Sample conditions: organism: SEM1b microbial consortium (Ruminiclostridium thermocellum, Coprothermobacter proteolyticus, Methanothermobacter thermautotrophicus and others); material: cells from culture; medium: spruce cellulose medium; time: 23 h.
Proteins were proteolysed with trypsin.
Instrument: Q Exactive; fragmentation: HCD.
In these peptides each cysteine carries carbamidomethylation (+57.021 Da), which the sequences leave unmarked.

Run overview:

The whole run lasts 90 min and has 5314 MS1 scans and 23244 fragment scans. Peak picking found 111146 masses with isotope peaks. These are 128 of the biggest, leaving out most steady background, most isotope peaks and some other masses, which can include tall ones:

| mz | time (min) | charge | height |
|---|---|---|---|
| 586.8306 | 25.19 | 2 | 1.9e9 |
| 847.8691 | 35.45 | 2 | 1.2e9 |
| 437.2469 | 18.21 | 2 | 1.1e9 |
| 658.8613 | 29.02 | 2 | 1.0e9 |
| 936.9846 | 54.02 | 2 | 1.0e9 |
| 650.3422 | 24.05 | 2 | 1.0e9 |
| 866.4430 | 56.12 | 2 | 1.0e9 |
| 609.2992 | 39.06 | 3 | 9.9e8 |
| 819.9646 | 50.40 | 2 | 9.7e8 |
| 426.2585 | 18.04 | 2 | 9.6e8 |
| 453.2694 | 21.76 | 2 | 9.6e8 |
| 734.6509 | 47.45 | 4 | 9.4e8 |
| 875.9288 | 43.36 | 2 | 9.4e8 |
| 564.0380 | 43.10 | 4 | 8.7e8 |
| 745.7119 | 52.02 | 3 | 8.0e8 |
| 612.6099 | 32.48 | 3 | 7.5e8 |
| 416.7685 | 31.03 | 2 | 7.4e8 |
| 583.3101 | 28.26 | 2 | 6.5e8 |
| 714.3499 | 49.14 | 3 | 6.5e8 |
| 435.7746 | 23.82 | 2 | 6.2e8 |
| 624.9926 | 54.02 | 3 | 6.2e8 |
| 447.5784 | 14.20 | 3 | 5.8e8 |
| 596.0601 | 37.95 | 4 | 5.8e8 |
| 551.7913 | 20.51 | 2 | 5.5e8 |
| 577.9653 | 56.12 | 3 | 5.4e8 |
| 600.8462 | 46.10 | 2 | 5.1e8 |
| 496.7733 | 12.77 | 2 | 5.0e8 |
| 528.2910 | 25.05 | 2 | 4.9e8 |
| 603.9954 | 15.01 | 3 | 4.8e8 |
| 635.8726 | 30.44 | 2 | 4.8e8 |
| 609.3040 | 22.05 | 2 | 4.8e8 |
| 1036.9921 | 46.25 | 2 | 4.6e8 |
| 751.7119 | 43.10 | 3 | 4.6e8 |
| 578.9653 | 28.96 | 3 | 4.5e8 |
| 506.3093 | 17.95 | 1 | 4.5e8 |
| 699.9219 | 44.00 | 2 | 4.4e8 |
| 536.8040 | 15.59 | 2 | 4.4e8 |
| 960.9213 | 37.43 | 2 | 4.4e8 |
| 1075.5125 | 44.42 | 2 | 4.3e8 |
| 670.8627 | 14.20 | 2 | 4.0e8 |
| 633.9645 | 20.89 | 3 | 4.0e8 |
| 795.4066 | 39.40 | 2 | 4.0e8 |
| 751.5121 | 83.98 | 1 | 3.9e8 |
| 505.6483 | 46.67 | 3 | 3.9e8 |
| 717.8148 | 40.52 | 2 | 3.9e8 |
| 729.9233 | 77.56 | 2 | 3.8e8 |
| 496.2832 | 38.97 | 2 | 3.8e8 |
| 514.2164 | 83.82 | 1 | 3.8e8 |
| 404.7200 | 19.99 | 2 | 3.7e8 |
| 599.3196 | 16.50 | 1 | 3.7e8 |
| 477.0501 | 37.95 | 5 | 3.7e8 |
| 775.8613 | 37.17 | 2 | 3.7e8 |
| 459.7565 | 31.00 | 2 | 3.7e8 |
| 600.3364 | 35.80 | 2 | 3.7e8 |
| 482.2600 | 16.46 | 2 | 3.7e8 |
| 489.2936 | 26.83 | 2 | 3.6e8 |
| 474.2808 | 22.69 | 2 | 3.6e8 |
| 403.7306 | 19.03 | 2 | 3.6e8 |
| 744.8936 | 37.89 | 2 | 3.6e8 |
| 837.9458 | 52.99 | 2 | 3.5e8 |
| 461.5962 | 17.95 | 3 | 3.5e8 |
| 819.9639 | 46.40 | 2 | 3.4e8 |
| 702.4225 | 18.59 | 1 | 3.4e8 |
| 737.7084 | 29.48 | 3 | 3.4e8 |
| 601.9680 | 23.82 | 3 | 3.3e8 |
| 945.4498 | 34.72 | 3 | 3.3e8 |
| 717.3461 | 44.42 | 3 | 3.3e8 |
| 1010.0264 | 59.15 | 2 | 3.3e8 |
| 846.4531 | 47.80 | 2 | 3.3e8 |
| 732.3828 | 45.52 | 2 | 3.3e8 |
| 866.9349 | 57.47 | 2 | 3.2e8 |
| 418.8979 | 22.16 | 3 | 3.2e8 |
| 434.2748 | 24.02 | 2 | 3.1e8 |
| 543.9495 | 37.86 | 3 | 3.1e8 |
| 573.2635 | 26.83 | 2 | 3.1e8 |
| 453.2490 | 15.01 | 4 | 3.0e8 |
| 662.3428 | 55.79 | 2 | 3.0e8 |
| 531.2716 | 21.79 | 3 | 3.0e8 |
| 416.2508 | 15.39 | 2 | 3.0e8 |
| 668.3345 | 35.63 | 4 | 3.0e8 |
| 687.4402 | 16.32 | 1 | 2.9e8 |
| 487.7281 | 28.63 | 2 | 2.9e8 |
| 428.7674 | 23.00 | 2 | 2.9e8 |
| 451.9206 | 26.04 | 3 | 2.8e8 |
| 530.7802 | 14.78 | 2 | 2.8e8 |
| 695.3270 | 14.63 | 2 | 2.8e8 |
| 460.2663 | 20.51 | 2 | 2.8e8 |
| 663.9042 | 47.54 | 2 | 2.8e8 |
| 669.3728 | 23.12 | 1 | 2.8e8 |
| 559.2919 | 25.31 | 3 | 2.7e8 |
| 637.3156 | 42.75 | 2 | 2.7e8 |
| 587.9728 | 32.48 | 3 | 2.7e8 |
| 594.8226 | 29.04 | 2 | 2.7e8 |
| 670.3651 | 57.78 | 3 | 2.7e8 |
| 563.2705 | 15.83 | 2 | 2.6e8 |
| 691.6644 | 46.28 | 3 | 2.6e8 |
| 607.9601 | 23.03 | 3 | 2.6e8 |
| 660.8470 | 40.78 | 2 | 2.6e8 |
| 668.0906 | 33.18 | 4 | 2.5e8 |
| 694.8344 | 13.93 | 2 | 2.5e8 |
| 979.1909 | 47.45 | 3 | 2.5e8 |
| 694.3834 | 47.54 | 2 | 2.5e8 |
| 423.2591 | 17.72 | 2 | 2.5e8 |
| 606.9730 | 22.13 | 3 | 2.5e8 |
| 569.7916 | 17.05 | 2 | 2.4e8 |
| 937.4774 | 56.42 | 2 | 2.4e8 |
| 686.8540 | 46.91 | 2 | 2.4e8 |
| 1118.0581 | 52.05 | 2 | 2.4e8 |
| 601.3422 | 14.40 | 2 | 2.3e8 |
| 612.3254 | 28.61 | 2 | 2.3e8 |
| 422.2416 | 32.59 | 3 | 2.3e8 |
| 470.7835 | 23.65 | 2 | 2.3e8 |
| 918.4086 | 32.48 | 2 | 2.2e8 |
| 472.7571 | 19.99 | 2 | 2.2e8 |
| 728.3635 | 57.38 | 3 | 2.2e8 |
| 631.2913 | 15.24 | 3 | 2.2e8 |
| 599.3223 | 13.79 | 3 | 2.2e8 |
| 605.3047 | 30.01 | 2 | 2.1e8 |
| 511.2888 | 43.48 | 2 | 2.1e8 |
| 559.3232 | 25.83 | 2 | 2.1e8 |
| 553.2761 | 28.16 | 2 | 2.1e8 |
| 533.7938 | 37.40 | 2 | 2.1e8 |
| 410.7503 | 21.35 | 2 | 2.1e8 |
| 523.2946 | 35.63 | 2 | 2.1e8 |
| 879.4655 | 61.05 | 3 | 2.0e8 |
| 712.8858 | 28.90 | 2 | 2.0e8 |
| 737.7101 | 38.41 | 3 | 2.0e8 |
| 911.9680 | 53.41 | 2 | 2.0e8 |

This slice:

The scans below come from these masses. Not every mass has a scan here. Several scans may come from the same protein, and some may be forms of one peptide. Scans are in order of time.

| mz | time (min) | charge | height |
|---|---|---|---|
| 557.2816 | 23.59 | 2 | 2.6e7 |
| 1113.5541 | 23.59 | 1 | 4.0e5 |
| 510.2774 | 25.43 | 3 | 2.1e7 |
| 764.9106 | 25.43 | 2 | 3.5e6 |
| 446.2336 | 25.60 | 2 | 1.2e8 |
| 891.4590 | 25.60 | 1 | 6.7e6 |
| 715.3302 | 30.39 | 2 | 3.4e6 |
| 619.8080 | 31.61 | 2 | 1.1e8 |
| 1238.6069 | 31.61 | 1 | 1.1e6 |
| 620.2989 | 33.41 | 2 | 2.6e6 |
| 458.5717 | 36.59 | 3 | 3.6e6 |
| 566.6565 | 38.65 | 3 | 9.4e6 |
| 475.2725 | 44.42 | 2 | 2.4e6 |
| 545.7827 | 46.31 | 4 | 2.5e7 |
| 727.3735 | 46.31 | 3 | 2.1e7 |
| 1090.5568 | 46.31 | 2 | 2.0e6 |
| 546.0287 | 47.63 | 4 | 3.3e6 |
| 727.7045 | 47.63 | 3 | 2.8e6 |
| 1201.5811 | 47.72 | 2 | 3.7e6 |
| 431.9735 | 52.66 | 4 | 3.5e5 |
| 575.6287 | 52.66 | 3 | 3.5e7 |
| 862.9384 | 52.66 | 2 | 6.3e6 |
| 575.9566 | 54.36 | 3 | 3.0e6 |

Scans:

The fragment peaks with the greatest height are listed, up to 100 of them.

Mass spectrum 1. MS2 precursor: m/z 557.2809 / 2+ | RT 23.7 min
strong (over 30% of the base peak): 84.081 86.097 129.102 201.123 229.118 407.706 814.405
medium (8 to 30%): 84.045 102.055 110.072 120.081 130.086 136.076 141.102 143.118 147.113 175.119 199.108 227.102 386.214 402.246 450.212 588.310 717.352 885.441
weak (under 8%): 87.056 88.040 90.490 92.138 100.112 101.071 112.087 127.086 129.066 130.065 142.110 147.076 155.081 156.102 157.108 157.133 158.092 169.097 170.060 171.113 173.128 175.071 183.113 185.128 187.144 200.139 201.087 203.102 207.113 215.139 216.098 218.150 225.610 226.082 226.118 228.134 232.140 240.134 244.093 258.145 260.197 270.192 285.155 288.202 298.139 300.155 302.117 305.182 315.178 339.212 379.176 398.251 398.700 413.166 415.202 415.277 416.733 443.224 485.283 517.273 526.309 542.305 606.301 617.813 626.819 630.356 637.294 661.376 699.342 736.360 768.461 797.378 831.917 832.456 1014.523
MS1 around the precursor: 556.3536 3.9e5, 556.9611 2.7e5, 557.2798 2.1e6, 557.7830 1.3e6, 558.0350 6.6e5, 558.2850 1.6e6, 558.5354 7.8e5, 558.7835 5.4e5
Top candidate: DIAPEADNLR, 0.99
Peak labels:
84.05,imm. E-H2O
86.10,imm. L/I
87.06,imm. N
88.04,a1
102.06,imm. E
112.09,imm. R-NH3
141.10,AP-CO internal
157.11,y1-H2O
157.13,IA-CO internal
158.09,y1-NH3
169.10,AP internal
175.12,y1
185.13,IA internal
199.11,PE-CO internal
200.14,NL-CO internal
201.09,EA internal
201.12,a2
227.10,PE internal
228.13,NL internal
229.12,b2
270.19,y2-H2O
288.20,y2
298.14,APE internal
300.16,b3
398.70,y7-H2O^2
402.25,y3
407.71,y7^2
413.17,PEAD internal
443.22,y8^2
517.27,y4
588.31,y5
699.34,y6-H2O
717.35,y6
797.38,y7-NH3
814.41,y7
885.44,y8

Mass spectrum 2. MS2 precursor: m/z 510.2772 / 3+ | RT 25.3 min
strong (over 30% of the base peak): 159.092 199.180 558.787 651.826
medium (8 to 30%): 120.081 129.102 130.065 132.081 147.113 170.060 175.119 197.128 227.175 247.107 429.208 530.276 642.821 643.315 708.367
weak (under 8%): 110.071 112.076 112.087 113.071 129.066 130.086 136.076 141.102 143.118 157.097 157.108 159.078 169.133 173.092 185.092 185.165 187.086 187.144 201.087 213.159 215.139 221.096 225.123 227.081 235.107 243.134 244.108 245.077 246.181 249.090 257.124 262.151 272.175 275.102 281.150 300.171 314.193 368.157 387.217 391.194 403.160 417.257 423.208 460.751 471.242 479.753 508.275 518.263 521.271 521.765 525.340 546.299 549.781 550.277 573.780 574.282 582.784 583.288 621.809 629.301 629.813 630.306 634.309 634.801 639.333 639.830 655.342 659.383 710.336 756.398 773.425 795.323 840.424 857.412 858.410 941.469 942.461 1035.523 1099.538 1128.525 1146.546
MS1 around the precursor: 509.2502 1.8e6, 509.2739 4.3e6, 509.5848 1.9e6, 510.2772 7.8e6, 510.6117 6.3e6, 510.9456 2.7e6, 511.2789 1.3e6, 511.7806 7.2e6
Top candidate: LLWGTTNAFGHRR, 0.99
Peak labels:
110.07,imm. H
112.09,imm. R-NH3
120.08,imm. F
157.11,y1-H2O
159.08,GT internal
159.09,imm. W
175.12,y1
199.18,a2
227.18,b2
244.11,WG internal
272.18,LW-CO internal
300.17,LW internal
314.19,y2-NH3
471.24,y8-NH3^2
479.75,y8^2
508.28,y4-NH3
521.27,y9-H2O^2
521.77,y9-NH3^2
530.28,y9^2
549.78,y10-H2O^2
550.28,y10-NH3^2
558.79,y10^2
642.82,y11-H2O^2
643.32,y11-NH3^2
651.83,y11^2
655.34,y5-NH3
708.37,y12^2
840.42,b8-NH3
941.47,y8-NH3
1099.54,y10-NH3

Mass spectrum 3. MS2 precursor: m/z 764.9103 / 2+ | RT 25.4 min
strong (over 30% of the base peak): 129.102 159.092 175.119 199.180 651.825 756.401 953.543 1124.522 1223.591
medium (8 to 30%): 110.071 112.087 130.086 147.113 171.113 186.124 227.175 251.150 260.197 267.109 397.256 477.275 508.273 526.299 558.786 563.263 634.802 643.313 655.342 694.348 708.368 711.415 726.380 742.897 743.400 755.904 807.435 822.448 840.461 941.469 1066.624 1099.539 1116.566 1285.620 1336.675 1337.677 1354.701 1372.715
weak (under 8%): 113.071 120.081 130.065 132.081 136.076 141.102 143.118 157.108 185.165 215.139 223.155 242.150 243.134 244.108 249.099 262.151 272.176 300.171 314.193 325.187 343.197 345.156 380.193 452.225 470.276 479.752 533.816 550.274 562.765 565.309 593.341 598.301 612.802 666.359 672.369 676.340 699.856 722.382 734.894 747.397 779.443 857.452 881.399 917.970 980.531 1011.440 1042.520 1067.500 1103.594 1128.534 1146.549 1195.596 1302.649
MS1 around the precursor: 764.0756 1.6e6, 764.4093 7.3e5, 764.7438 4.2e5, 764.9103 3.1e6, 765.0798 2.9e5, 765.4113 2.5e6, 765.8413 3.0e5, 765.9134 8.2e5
The same neutral mass as scan 2, at another charge and at about the same time. Shared peaks include that scan's b2, y1, y8^2, y10^2, y11^2 and y12^2.
Top candidate: LLWGTTNAFGHRR, 0.99
Peak labels:
110.07,imm. H
112.09,imm. R-NH3
120.08,imm. F
157.11,y1-H2O
159.09,imm. W
175.12,y1
199.18,a2
227.18,b2
244.11,WG internal
272.18,LW-CO internal
300.17,LW internal
314.19,y2-NH3
345.16,WGT internal
470.28,b4
479.75,y8^2
508.27,y4-NH3
550.27,y10-NH3^2
558.79,y10^2
643.31,y11-NH3^2
651.83,y11^2
655.34,y5-NH3
672.37,b6
699.86,y12-NH3^2
708.37,y12^2
726.38,y6-NH3
743.40,y6
755.90,p-H2O^2
756.40,p-NH3^2
857.45,b8
941.47,y8-NH3
1042.52,y9-NH3
1099.54,y10-NH3
1116.57,y10
1285.62,y11-NH3
1302.65,y11
1337.68,b12-NH3
1354.70,b12
Apparently also in the isolation window: LGATLHETEDGVIIEGKEHLK, 3+, precursor 763.74. Ions: y1 147.11, b2 171.11, b3 242.15, y2 260.20, b4 343.20, y3 397.26, y4 526.30, b6 593.34, y6 711.42, b7 722.38, y7 840.46, y8 953.54, y9 1066.62, b10 1067.50, b11 1124.52, b12 1223.59, b13 1336.68

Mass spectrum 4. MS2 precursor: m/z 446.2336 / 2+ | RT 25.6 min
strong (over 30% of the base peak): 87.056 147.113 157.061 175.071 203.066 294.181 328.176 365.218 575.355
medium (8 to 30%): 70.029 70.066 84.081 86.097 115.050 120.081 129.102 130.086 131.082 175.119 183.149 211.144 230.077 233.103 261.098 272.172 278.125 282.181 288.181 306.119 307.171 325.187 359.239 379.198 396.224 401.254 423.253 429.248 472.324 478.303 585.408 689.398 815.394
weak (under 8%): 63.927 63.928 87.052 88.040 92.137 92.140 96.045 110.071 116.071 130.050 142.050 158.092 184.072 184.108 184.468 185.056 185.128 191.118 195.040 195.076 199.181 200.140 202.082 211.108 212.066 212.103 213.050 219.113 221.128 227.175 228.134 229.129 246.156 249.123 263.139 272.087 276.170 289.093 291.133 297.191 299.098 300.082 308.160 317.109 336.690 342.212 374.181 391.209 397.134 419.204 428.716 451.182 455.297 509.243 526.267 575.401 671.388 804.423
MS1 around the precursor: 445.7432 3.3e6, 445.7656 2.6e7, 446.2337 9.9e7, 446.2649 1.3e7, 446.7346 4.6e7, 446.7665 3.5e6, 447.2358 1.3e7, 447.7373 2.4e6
Top candidate: SDNPLAFK, 0.99
Peak labels:
70.07,imm. P
84.08,imm. K-NH3
86.10,imm. L/I
87.06,imm. N
88.04,imm. D
120.08,imm. F
129.10,y1-H2O
130.09,y1-NH3
147.11,y1
175.07,a2
185.06,b2-H2O
203.07,b2
276.17,y2-H2O
282.18,PLA internal
288.18,y5^2
294.18,y2
299.10,b3-H2O
300.08,b3-NH3
317.11,b3
325.19,NPL internal
336.69,y6-NH3^2
365.22,y3
396.22,NPLA internal
397.13,b4-NH3
429.25,PLAF internal
478.30,y4
575.36,y5
689.40,y6
804.42,y7

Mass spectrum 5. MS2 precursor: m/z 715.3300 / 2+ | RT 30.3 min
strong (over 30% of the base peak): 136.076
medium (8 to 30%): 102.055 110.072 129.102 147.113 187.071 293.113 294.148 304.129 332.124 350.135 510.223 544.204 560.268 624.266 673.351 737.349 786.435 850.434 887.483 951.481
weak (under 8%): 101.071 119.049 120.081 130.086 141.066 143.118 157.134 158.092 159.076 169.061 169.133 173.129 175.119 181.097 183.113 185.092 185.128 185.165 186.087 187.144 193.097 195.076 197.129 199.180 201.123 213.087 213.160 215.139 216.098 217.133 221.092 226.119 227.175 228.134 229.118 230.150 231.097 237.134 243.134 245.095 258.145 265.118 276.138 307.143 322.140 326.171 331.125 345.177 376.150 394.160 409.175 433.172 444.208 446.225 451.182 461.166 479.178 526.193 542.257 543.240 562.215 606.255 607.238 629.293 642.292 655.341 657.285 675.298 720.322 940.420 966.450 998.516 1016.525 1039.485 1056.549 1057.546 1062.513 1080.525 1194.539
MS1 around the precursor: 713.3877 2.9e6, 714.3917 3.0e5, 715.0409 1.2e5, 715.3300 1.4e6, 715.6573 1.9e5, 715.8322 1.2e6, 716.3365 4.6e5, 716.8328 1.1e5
Top candidate: EGYETLLNTDM[+15.9949]K, 0.99
Peak labels:
102.06,a1
129.10,y1-H2O
130.09,y1-NH3
136.08,imm. Y
147.11,y1
159.08,a2
169.06,b2-H2O
187.07,b2
187.14,TL-CO internal
193.10,GY-CO internal
197.13,TL-H2O internal
199.18,LL-CO internal
213.09,ET-H2O internal
215.14,TL internal
216.10,NT internal
221.09,GY internal
227.18,LL internal
228.13,LN internal
230.15,y2-CH4SO
231.10,ET internal
265.12,YE-CO internal
276.14,y2-H2O
293.11,YE internal
294.15,y2
322.14,a3
331.13,NTD internal
332.12,b3-H2O
345.18,y3-CH4SO
350.14,b3
376.15,YET-H2O internal
394.16,YET internal
409.18,y3
444.21,LNTD internal
446.23,y4-CH4SO
451.18,a4
461.17,b4-H2O
479.18,b4
510.22,y4
560.27,y5-CH4SO
562.22,b5-H2O
606.26,y5-H2O
607.24,y5-NH3
624.27,y5
642.29,y11-NH3^2
673.35,y6-CH4SO
675.30,b6-H2O
720.32,y6-NH3
737.35,y6
786.44,y7-CH4SO
850.43,y7
887.48,y8-CH4SO
951.48,y8
1016.53,y9-CH4SO
1062.51,y9-H2O
1080.53,y9

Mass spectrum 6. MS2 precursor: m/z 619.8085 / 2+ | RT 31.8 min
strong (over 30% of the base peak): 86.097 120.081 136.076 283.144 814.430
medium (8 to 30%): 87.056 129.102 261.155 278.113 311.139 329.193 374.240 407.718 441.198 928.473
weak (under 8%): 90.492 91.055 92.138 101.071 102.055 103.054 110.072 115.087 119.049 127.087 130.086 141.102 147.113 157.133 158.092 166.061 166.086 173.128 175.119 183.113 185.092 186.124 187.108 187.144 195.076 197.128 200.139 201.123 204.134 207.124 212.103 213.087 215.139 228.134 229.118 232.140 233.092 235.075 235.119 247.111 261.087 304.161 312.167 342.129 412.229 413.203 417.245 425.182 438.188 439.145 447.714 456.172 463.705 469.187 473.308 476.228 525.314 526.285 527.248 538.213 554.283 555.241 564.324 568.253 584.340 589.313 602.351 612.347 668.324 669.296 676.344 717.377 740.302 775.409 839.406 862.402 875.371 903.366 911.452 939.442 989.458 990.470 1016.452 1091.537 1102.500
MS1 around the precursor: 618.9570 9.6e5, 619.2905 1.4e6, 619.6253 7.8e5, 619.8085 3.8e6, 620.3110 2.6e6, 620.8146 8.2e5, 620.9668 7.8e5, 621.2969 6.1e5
Top candidate: FYNPDEVIGGK, 0.99
Peak labels:
86.10,imm. L/I
87.06,imm. N
102.06,imm. E
120.08,imm. F
129.10,y1-H2O
130.09,y1-NH3
136.08,imm. Y
147.11,y1
185.09,PD-CO internal
186.12,y2-H2O
187.11,y2-NH3
201.12,EV-CO internal
204.13,y2
212.10,NP internal
213.09,PD internal
228.13,IGG internal
229.12,EV internal
261.16,y3
278.11,YN internal
283.14,a2
311.14,b2
342.13,PDE internal
374.24,y4
407.72,y8^2
425.18,b3
441.20,PDEV internal
456.17,NPDE internal
473.31,y5
554.28,PDEVI internal
584.34,y6-H2O
602.35,y6
717.38,y7
814.43,y8
911.45,y9-NH3
928.47,y9
1091.54,y10

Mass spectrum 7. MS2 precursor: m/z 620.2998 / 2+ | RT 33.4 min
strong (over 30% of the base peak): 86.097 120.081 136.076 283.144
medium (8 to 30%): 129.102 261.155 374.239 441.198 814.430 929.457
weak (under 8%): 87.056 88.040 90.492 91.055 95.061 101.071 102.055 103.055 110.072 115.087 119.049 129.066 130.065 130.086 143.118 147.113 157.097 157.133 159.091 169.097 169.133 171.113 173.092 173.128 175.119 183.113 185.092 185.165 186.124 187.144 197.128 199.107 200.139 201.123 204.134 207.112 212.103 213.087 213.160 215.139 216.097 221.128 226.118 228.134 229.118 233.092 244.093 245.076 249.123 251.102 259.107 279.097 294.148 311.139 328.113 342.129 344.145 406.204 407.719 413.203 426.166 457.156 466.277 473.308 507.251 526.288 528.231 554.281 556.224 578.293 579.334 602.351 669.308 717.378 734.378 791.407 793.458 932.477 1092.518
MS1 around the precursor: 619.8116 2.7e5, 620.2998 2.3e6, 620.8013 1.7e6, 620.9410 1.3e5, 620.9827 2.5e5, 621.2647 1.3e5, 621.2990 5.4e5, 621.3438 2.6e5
Against scan 6, the neutral mass is about 0.98 Da heavier. Recurring here: that scan's y2, y3, y4, y5, y6, y7, y8 and y8^2. Moved by the same mass: scan 6's b3 to 426.17, y9 to 929.46, y10 to 1092.52.
Top candidate: FYN[+0.9840]PDEVIGGK, 0.99
Peak labels:
86.10,imm. L/I
88.04,imm. D
102.06,imm. E
120.08,imm. F
129.10,y1-H2O
130.09,y1-NH3
136.08,imm. Y
143.12,IG-CO internal
147.11,y1
171.11,IG internal
185.09,N[+0.9840]P-CO internal
185.17,VI-CO internal
186.12,y2-H2O
201.12,EV-CO internal
204.13,y2
213.09,N[+0.9840]P internal
213.16,VI internal
228.13,IGG internal
229.12,EV internal
245.08,DE internal
251.10,YN[+0.9840]-CO internal
261.16,y3
279.10,YN[+0.9840] internal
283.14,a2
311.14,b2
328.11,N[+0.9840]PD internal
342.13,PDE internal
344.15,DEV internal
374.24,y4
407.72,y8^2
426.17,b3
441.20,PDEV internal
457.16,N[+0.9840]PDE internal
473.31,y5
554.28,PDEVI internal
602.35,y6
717.38,y7
814.43,y8
929.46,y9
1092.52,y10

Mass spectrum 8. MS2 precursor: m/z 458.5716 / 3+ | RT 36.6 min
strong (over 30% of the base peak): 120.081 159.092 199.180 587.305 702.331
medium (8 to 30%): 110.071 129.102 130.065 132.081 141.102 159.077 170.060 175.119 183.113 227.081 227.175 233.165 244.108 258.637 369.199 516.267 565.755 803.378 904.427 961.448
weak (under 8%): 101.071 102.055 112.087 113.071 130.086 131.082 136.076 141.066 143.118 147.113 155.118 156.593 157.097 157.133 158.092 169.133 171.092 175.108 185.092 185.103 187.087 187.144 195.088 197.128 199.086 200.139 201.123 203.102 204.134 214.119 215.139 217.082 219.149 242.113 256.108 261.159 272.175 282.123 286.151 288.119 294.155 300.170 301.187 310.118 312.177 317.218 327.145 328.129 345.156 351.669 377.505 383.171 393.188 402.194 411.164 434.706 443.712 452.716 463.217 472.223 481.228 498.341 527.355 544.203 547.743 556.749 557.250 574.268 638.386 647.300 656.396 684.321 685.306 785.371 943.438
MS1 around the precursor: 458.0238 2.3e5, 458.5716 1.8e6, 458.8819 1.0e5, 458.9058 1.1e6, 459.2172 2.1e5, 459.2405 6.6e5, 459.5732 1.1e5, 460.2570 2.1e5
Relative to scan 3, this peptide measures about 155.11 Da lighter. Shared peaks include scan 3's b2 and y1. Shifted by that mass, divided by the ion's charge: that scan's y8^2 to 402.19 (y7^2 here), y10 to 961.45 (y9 here), y10^2 to 481.23 (y9^2 here), y11^2 to 574.27 (y10^2 here).
Top candidate: LLWGTTN[+0.9840]AFGHR, 0.99
Peak labels:
110.07,imm. H
112.09,imm. R-NH3
120.08,imm. F
131.08,GT-CO internal
141.07,GT-H2O internal
156.59,y2^2
158.09,y1-NH3
159.08,GT internal
159.09,imm. W
175.11,TT-CO internal
175.12,y1
185.09,TT-H2O internal
185.10,y3^2
195.09,GH internal
199.18,a2
203.10,TT internal
217.08,TN[+0.9840] internal
227.18,b2
244.11,WG internal
258.64,y4^2
272.18,LW-CO internal
288.12,TN[+0.9840]A internal
294.16,y5^2
300.17,LW internal
312.18,y2
327.15,WGT-H2O internal
345.16,WGT internal
351.67,y6^2
369.20,y3
393.19,y7-H2O^2
402.19,y7^2
443.71,y8-H2O^2
452.72,y8^2
472.22,y9-H2O^2
481.23,y9^2
516.27,y4
565.76,y10-NH3^2
574.27,y10^2
587.31,y5
685.31,y6-NH3
702.33,y6
785.37,y7-H2O
803.38,y7
904.43,y8
943.44,y9-H2O
961.45,y9

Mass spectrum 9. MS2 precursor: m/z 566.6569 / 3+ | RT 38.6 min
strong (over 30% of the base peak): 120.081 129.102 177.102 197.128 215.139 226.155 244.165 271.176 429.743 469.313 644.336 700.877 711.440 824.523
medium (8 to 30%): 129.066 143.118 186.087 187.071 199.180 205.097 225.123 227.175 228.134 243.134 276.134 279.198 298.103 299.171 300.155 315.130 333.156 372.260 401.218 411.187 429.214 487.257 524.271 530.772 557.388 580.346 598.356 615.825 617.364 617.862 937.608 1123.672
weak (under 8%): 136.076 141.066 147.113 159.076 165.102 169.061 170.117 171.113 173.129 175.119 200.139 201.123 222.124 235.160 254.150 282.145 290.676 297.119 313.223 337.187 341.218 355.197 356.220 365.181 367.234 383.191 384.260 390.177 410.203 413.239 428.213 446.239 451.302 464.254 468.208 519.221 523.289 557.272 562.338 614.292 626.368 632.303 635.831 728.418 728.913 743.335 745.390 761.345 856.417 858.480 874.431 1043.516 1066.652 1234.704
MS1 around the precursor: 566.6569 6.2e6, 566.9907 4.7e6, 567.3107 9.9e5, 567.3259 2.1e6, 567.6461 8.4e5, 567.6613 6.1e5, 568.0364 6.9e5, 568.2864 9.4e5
Top candidate: unknown

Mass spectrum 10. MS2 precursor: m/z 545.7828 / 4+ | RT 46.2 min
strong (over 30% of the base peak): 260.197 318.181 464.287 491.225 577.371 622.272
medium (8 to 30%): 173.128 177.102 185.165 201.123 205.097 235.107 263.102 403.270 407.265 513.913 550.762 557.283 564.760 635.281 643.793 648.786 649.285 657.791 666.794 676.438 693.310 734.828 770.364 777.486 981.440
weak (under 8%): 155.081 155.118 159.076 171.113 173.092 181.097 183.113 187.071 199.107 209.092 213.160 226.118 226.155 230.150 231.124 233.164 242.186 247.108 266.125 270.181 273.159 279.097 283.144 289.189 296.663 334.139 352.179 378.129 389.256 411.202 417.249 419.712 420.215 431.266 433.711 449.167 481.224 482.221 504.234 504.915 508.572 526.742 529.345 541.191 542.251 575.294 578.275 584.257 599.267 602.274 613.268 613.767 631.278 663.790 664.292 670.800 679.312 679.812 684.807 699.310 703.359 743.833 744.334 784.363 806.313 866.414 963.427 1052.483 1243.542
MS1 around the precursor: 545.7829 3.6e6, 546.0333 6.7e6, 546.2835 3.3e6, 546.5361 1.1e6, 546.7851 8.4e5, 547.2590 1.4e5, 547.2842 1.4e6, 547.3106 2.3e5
Top candidate: EPTKHQYDFDAATVIGFLK, 0.90
Peak labels:
155.08,AT-H2O internal
159.08,DA-CO internal
171.11,IG internal
173.09,AT internal
173.13,TV-CO internal
177.10,GF-CO internal
183.11,TV-H2O internal
185.17,VI-CO internal
187.07,DA internal
199.11,a2
201.12,TV internal
205.10,GF internal
209.09,b2-H2O
213.16,VI internal
230.15,TK internal
235.11,DF-CO internal
242.19,y2-H2O
260.20,y2
263.10,DF internal
266.13,HQ internal
270.18,VIG internal
279.10,YD internal
289.19,y5^2
318.18,IGF internal
334.14,FDA internal
352.18,b6-H2O^2
378.13,DFD internal
389.26,y3-H2O
407.27,y3
417.25,VIGF internal
431.27,IGFL internal
433.71,b7-H2O^2
449.17,DFDA internal
464.29,y4
491.23,b8-H2O^2
541.19,YDFD internal
557.28,KHQY internal
564.76,b9-H2O^2
575.29,b5-H2O
577.37,y5
622.27,b10-H2O^2
631.28,b10^2
657.79,b11-H2O^2
666.79,b11^2
676.44,y6
693.31,b12-H2O^2
703.36,b6-H2O
743.83,b13-H2O^2
744.33,b13-H2O^2 iso1
777.49,y7
866.41,b7-H2O
981.44,b8-H2O
1243.54,b10-H2O

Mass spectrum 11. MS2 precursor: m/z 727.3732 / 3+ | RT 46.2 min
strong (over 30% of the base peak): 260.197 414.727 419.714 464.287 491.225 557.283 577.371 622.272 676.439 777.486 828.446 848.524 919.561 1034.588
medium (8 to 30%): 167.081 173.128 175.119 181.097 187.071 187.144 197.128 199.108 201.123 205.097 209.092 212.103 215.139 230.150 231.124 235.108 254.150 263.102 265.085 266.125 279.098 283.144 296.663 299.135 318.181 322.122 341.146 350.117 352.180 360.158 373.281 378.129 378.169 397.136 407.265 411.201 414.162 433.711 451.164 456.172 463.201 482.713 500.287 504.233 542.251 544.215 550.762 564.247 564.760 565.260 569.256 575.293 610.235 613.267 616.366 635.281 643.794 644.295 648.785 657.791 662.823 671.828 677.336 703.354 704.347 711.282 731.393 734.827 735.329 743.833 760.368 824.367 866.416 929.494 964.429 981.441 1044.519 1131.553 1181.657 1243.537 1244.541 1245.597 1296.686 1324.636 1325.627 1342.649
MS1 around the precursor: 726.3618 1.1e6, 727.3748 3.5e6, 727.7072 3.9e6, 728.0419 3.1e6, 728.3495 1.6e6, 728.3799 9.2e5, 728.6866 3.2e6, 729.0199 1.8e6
Same neutral mass as scan 10, in a different charge state and at about the same time. The peaks in common include that scan's y2, y3, y4, y5, y6 and y7.
Top candidate: EPTKHQYDFDAATVIGFLK, 0.99
Peak labels:
173.13,TV-CO internal
187.07,DA internal
199.11,a2
201.12,TV internal
205.10,GF internal
209.09,b2-H2O
230.15,TK internal
235.11,DF-CO internal
260.20,y2
263.10,DF internal
266.13,HQ internal
279.10,YD internal
318.18,IGF internal
352.18,b6-H2O^2
378.13,DFD internal
407.27,y3
433.71,b7-H2O^2
464.29,y4
491.23,b8-H2O^2
544.22,HQYD internal
557.28,KHQY internal
564.76,b9-H2O^2
565.26,b9-H2O^2 iso1
575.29,b5-H2O
577.37,y5
622.27,b10-H2O^2
657.79,b11-H2O^2
676.44,y6
703.35,b6-H2O
743.83,b13-H2O^2
777.49,y7
848.52,y8
866.42,b7-H2O
919.56,y9
981.44,b8-H2O
1034.59,y10
1181.66,y11
1243.54,b10-H2O
1244.54,b10-H2O iso1
1296.69,y12

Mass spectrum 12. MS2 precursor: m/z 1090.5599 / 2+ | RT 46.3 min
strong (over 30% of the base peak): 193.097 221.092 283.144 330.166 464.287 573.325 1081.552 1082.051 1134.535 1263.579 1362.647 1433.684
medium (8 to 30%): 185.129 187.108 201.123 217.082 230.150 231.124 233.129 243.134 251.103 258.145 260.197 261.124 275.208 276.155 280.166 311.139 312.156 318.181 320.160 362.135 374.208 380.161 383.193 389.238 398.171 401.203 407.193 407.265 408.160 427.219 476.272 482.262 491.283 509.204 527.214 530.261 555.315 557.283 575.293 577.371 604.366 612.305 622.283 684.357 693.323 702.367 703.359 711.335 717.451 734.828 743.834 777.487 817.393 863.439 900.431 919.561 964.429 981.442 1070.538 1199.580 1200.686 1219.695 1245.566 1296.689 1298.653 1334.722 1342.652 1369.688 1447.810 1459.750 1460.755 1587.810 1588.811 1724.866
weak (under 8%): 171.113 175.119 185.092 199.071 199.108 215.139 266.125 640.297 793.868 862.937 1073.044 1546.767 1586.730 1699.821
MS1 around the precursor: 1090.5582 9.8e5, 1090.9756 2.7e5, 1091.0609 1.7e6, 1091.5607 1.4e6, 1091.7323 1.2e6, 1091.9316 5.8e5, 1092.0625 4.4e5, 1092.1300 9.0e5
The same neutral mass as scan 10, at another charge and at about the same time. Recurring here: scan 10's y2, y3, y4, y5 and y7.
Top candidate: EPTKHQYDFDAATVIGFLK, 0.99
Peak labels:
199.11,a2
260.20,y2
318.18,IGF internal
407.27,y3
464.29,y4
557.28,KHQY internal
575.29,b5-H2O
577.37,y5
703.36,b6-H2O
743.83,b13-H2O^2
777.49,y7
862.94,y15^2
863.44,y15^2 iso1
919.56,y9
981.44,b8-H2O
1081.55,p-H2O^2
1082.05,p-NH3^2
1296.69,y12
1459.75,y13
1460.76,y13 iso1
1587.81,y14
1588.81,y14 iso1
1724.87,y15

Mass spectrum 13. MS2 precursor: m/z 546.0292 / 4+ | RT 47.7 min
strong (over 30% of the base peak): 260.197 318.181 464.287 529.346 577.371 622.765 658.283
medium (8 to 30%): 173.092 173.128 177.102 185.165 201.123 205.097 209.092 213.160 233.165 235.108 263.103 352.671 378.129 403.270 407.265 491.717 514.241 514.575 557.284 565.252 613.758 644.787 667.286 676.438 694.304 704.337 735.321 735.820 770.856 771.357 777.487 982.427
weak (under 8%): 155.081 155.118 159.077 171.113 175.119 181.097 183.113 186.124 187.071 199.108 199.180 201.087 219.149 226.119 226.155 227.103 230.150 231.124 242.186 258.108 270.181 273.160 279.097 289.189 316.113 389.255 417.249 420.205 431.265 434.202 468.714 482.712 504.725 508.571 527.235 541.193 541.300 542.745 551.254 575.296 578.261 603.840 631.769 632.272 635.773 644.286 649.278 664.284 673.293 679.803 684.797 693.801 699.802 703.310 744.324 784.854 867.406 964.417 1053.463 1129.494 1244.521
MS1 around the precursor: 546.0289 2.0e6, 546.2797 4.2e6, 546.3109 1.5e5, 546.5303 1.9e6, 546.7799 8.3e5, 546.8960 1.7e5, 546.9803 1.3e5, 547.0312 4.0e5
Against scan 12, this peptide measures about 0.98 Da heavier. The peaks in common include scan 12's y2, y3, y4, y5 and y7.
Top candidate: EPTKHQ[+0.9840]YDFDAATVIGFLK, 0.95
Peak labels:
155.08,AT-H2O internal
159.08,DA-CO internal
171.11,IG internal
173.09,AT internal
173.13,TV-CO internal
177.10,GF-CO internal
183.11,TV-H2O internal
185.17,VI-CO internal
187.07,DA internal
199.11,a2
201.12,TV internal
205.10,GF internal
209.09,b2-H2O
213.16,VI internal
227.10,b2
230.15,TK internal
235.11,DF-CO internal
242.19,y2-H2O
258.11,DAA internal
260.20,y2
263.10,DF internal
270.18,VIG internal
279.10,YD internal
289.19,y5^2
318.18,IGF internal
352.67,b6-H2O^2
378.13,DFD internal
389.26,y3-H2O
407.27,y3
417.25,VIGF internal
431.27,IGFL internal
434.20,b7-H2O^2
464.29,y4
491.72,b8-H2O^2
541.19,YDFD internal
565.25,b9-H2O^2
575.30,b5-H2O
577.37,y5
622.77,b10-H2O^2
631.77,b10^2
632.27,b10^2 iso1
658.28,b11-H2O^2
667.29,b11^2
676.44,y6
693.80,b12-H2O^2
694.30,b12-H2O^2 iso1
704.34,b6-H2O
744.32,b13-H2O^2
777.49,y7
867.41,b7-H2O
982.43,b8-H2O
1129.49,b9-H2O
1244.52,b10-H2O

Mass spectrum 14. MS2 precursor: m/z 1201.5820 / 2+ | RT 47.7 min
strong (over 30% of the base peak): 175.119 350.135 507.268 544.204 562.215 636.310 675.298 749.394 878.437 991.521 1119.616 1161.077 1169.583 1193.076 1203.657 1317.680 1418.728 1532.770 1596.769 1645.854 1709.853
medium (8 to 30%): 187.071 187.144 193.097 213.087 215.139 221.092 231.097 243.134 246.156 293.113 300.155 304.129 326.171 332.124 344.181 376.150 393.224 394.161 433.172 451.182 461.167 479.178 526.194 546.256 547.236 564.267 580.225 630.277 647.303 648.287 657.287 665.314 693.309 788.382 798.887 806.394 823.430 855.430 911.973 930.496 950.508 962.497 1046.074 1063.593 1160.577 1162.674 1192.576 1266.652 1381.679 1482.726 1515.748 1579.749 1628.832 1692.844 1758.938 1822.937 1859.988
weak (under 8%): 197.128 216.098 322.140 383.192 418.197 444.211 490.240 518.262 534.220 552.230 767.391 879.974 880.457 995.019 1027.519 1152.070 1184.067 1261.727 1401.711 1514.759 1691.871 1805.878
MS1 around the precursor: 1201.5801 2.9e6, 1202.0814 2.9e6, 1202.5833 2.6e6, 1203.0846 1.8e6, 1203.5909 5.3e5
Top candidate: unidentified

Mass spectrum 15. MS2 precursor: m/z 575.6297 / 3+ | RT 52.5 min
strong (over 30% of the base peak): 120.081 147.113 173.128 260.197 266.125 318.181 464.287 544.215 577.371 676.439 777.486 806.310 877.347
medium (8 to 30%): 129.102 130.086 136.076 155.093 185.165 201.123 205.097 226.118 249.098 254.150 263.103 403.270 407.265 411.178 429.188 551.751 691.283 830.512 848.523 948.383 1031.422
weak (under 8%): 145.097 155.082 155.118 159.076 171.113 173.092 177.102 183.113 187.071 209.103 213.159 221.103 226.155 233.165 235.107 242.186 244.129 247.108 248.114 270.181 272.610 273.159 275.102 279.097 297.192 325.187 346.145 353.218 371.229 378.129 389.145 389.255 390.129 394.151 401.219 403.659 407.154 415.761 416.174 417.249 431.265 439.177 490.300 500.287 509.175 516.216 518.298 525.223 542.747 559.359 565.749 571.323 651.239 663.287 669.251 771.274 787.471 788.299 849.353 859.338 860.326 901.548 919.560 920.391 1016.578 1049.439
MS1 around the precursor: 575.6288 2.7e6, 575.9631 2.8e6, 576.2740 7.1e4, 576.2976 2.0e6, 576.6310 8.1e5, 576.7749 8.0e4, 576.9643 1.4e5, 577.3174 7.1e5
Against scan 11, this peptide measures about 455.23 Da lighter. Shared peaks include scan 11's y2, y3, y4, y5, y6, y7, y8 and y9.
Top candidate: HQYDFDAATVIGFLK, 0.99
Peak labels:
120.08,imm. F
129.10,y1-H2O
130.09,y1-NH3
136.08,imm. Y
145.10,AT-CO internal
147.11,y1
155.08,AT-H2O internal
159.08,DA-CO internal
171.11,IG internal
173.09,AT internal
173.13,TV-CO internal
177.10,GF-CO internal
183.11,TV-H2O internal
185.17,VI-CO internal
187.07,DA internal
201.12,TV internal
205.10,GF internal
213.16,VI internal
226.12,AAT-H2O internal
235.11,DF-CO internal
242.19,y2-H2O
244.13,AAT internal
248.11,b2-H2O
249.10,b2-NH3
260.20,y2
263.10,DF internal
266.13,b2
270.18,VIG internal
272.61,b4^2
279.10,YD internal
318.18,IGF internal
346.15,b5^2
371.23,TVIG internal
378.13,DFD internal
389.26,y3-H2O
403.66,b6^2
407.15,QYD internal
407.27,y3
411.18,b3-H2O
415.76,y8-H2O^2
417.25,VIGF internal
429.19,b3
431.27,IGFL internal
439.18,b7^2
464.29,y4
516.22,b9-H2O^2
525.22,b9^2
544.22,b4
565.75,b10-H2O^2
577.37,y5
663.29,a5
676.44,y6
691.28,b5
777.49,y7
788.30,b6-H2O
806.31,b6
830.51,y8-H2O
848.52,y8
849.35,a7
859.34,b7-H2O
860.33,b7-NH3
877.35,b7
901.55,y9-H2O
919.56,y9
920.39,a8
948.38,b8
1016.58,y10-H2O
1031.42,b9-H2O
1049.44,b9

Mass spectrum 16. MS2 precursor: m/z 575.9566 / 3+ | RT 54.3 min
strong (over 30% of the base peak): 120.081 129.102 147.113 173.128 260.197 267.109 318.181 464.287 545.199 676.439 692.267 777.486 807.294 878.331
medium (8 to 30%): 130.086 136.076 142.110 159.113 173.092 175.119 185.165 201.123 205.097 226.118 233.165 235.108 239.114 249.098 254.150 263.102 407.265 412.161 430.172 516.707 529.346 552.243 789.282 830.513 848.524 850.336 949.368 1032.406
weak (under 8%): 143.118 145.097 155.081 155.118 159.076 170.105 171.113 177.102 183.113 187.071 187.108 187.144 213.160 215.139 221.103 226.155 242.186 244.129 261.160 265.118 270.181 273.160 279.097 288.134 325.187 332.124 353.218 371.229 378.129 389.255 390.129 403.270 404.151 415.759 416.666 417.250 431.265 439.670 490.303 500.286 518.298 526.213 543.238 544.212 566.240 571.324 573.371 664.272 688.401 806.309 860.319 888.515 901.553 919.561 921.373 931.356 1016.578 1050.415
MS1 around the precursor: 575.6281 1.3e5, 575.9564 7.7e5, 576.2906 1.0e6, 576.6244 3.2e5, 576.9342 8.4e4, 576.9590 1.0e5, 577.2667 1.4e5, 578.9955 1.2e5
Against scan 15, this peptide measures about 0.98 Da heavier. The peaks in common include scan 15's y1, y2, y3, y4, y6, y7, y8 and y9. Moved by the same mass: that scan's b2 to 267.11, b3 to 430.17, b4 to 545.20, b5 to 692.27, b6 to 807.29.
Top candidate: HQ[+0.9840]YDFDAATVIGFLK, 0.98
Peak labels:
120.08,imm. F
129.10,y1-H2O
130.09,y1-NH3
136.08,imm. Y
143.12,IG-CO internal
145.10,AT-CO internal
147.11,y1
155.08,AT-H2O internal
159.08,DA-CO internal
171.11,IG internal
173.09,AT internal
173.13,TV-CO internal
177.10,GF-CO internal
183.11,TV-H2O internal
185.17,VI-CO internal
187.07,DA internal
201.12,TV internal
205.10,GF internal
213.16,VI internal
226.12,AAT-H2O internal
233.17,FL-CO internal
235.11,DF-CO internal
239.11,a2
242.19,y2-H2O
244.13,AAT internal
249.10,b2-H2O
260.20,y2
261.16,FL internal
263.10,DF internal
267.11,b2
270.18,VIG internal
279.10,YD internal
318.18,IGF internal
371.23,TVIG internal
378.13,DFD internal
389.26,y3-H2O
404.15,b6^2
407.27,y3
412.16,b3-H2O
415.76,y8-H2O^2
417.25,VIGF internal
430.17,b3
431.27,IGFL internal
439.67,b7^2
464.29,y4
516.71,b9-H2O^2
545.20,b4
566.24,b10-H2O^2
664.27,a5
676.44,y6
692.27,b5
777.49,y7
789.28,b6-H2O
807.29,b6
830.51,y8-H2O
848.52,y8
850.34,a7
860.32,b7-H2O
878.33,b7
901.55,y9-H2O
919.56,y9
921.37,a8
931.36,b8-H2O
949.37,b8
1016.58,y10-H2O
1032.41,b9-H2O
1050.42,b9

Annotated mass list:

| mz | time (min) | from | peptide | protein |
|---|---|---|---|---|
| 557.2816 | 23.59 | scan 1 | DIAPEADNLR | xylA2 |
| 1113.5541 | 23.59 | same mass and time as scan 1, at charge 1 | DIAPEADNLR | xylA2 |
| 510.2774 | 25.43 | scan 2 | LLWGTTNAFGHRR | xylA2 |
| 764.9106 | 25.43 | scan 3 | LLWGTTNAFGHRR | xylA2 |
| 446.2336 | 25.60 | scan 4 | SDNPLAFK | xylA2 |
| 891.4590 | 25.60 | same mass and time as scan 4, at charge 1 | SDNPLAFK | xylA2 |
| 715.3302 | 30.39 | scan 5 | EGYETLLNTDM[+15.9949]K | xylA2 |
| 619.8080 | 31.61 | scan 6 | FYNPDEVIGGK | xylA2 |
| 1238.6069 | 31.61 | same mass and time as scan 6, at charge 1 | FYNPDEVIGGK | xylA2 |
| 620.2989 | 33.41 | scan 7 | FYN[+0.9840]PDEVIGGK | xylA2 |
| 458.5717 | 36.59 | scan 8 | LLWGTTN[+0.9840]AFGHR | xylA2 |
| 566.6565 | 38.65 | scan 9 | unknown | - |
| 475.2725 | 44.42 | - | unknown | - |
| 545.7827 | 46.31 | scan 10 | EPTKHQYDFDAATVIGFLK | xylA2 |
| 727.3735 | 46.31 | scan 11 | EPTKHQYDFDAATVIGFLK | xylA2 |
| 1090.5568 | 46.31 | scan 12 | EPTKHQYDFDAATVIGFLK | xylA2 |
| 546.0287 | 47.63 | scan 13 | EPTKHQ[+0.9840]YDFDAATVIGFLK | xylA2 |
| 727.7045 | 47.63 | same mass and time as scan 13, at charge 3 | EPTKHQ[+0.9840]YDFDAATVIGFLK | xylA2 |
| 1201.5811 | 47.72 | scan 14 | unknown | - |
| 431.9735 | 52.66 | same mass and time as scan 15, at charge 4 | HQYDFDAATVIGFLK | xylA2 |
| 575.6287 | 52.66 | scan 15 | HQYDFDAATVIGFLK | xylA2 |
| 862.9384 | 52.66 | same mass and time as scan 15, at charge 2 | HQYDFDAATVIGFLK | xylA2 |
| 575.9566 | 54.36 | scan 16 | HQ[+0.9840]YDFDAATVIGFLK | xylA2 |

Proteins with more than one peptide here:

- Scans 1, 2, 3, 4, 5, 6, 7, 8, 10, 11, 12, 13, 15 and 16: 8 peptides of Xylose isomerase (xylA2, L7VN56, Thermoclostridium stercorarium). These scans cover residues 18-36, 105-114, 138-150, 193-204 and 238-256 of its 441 residues.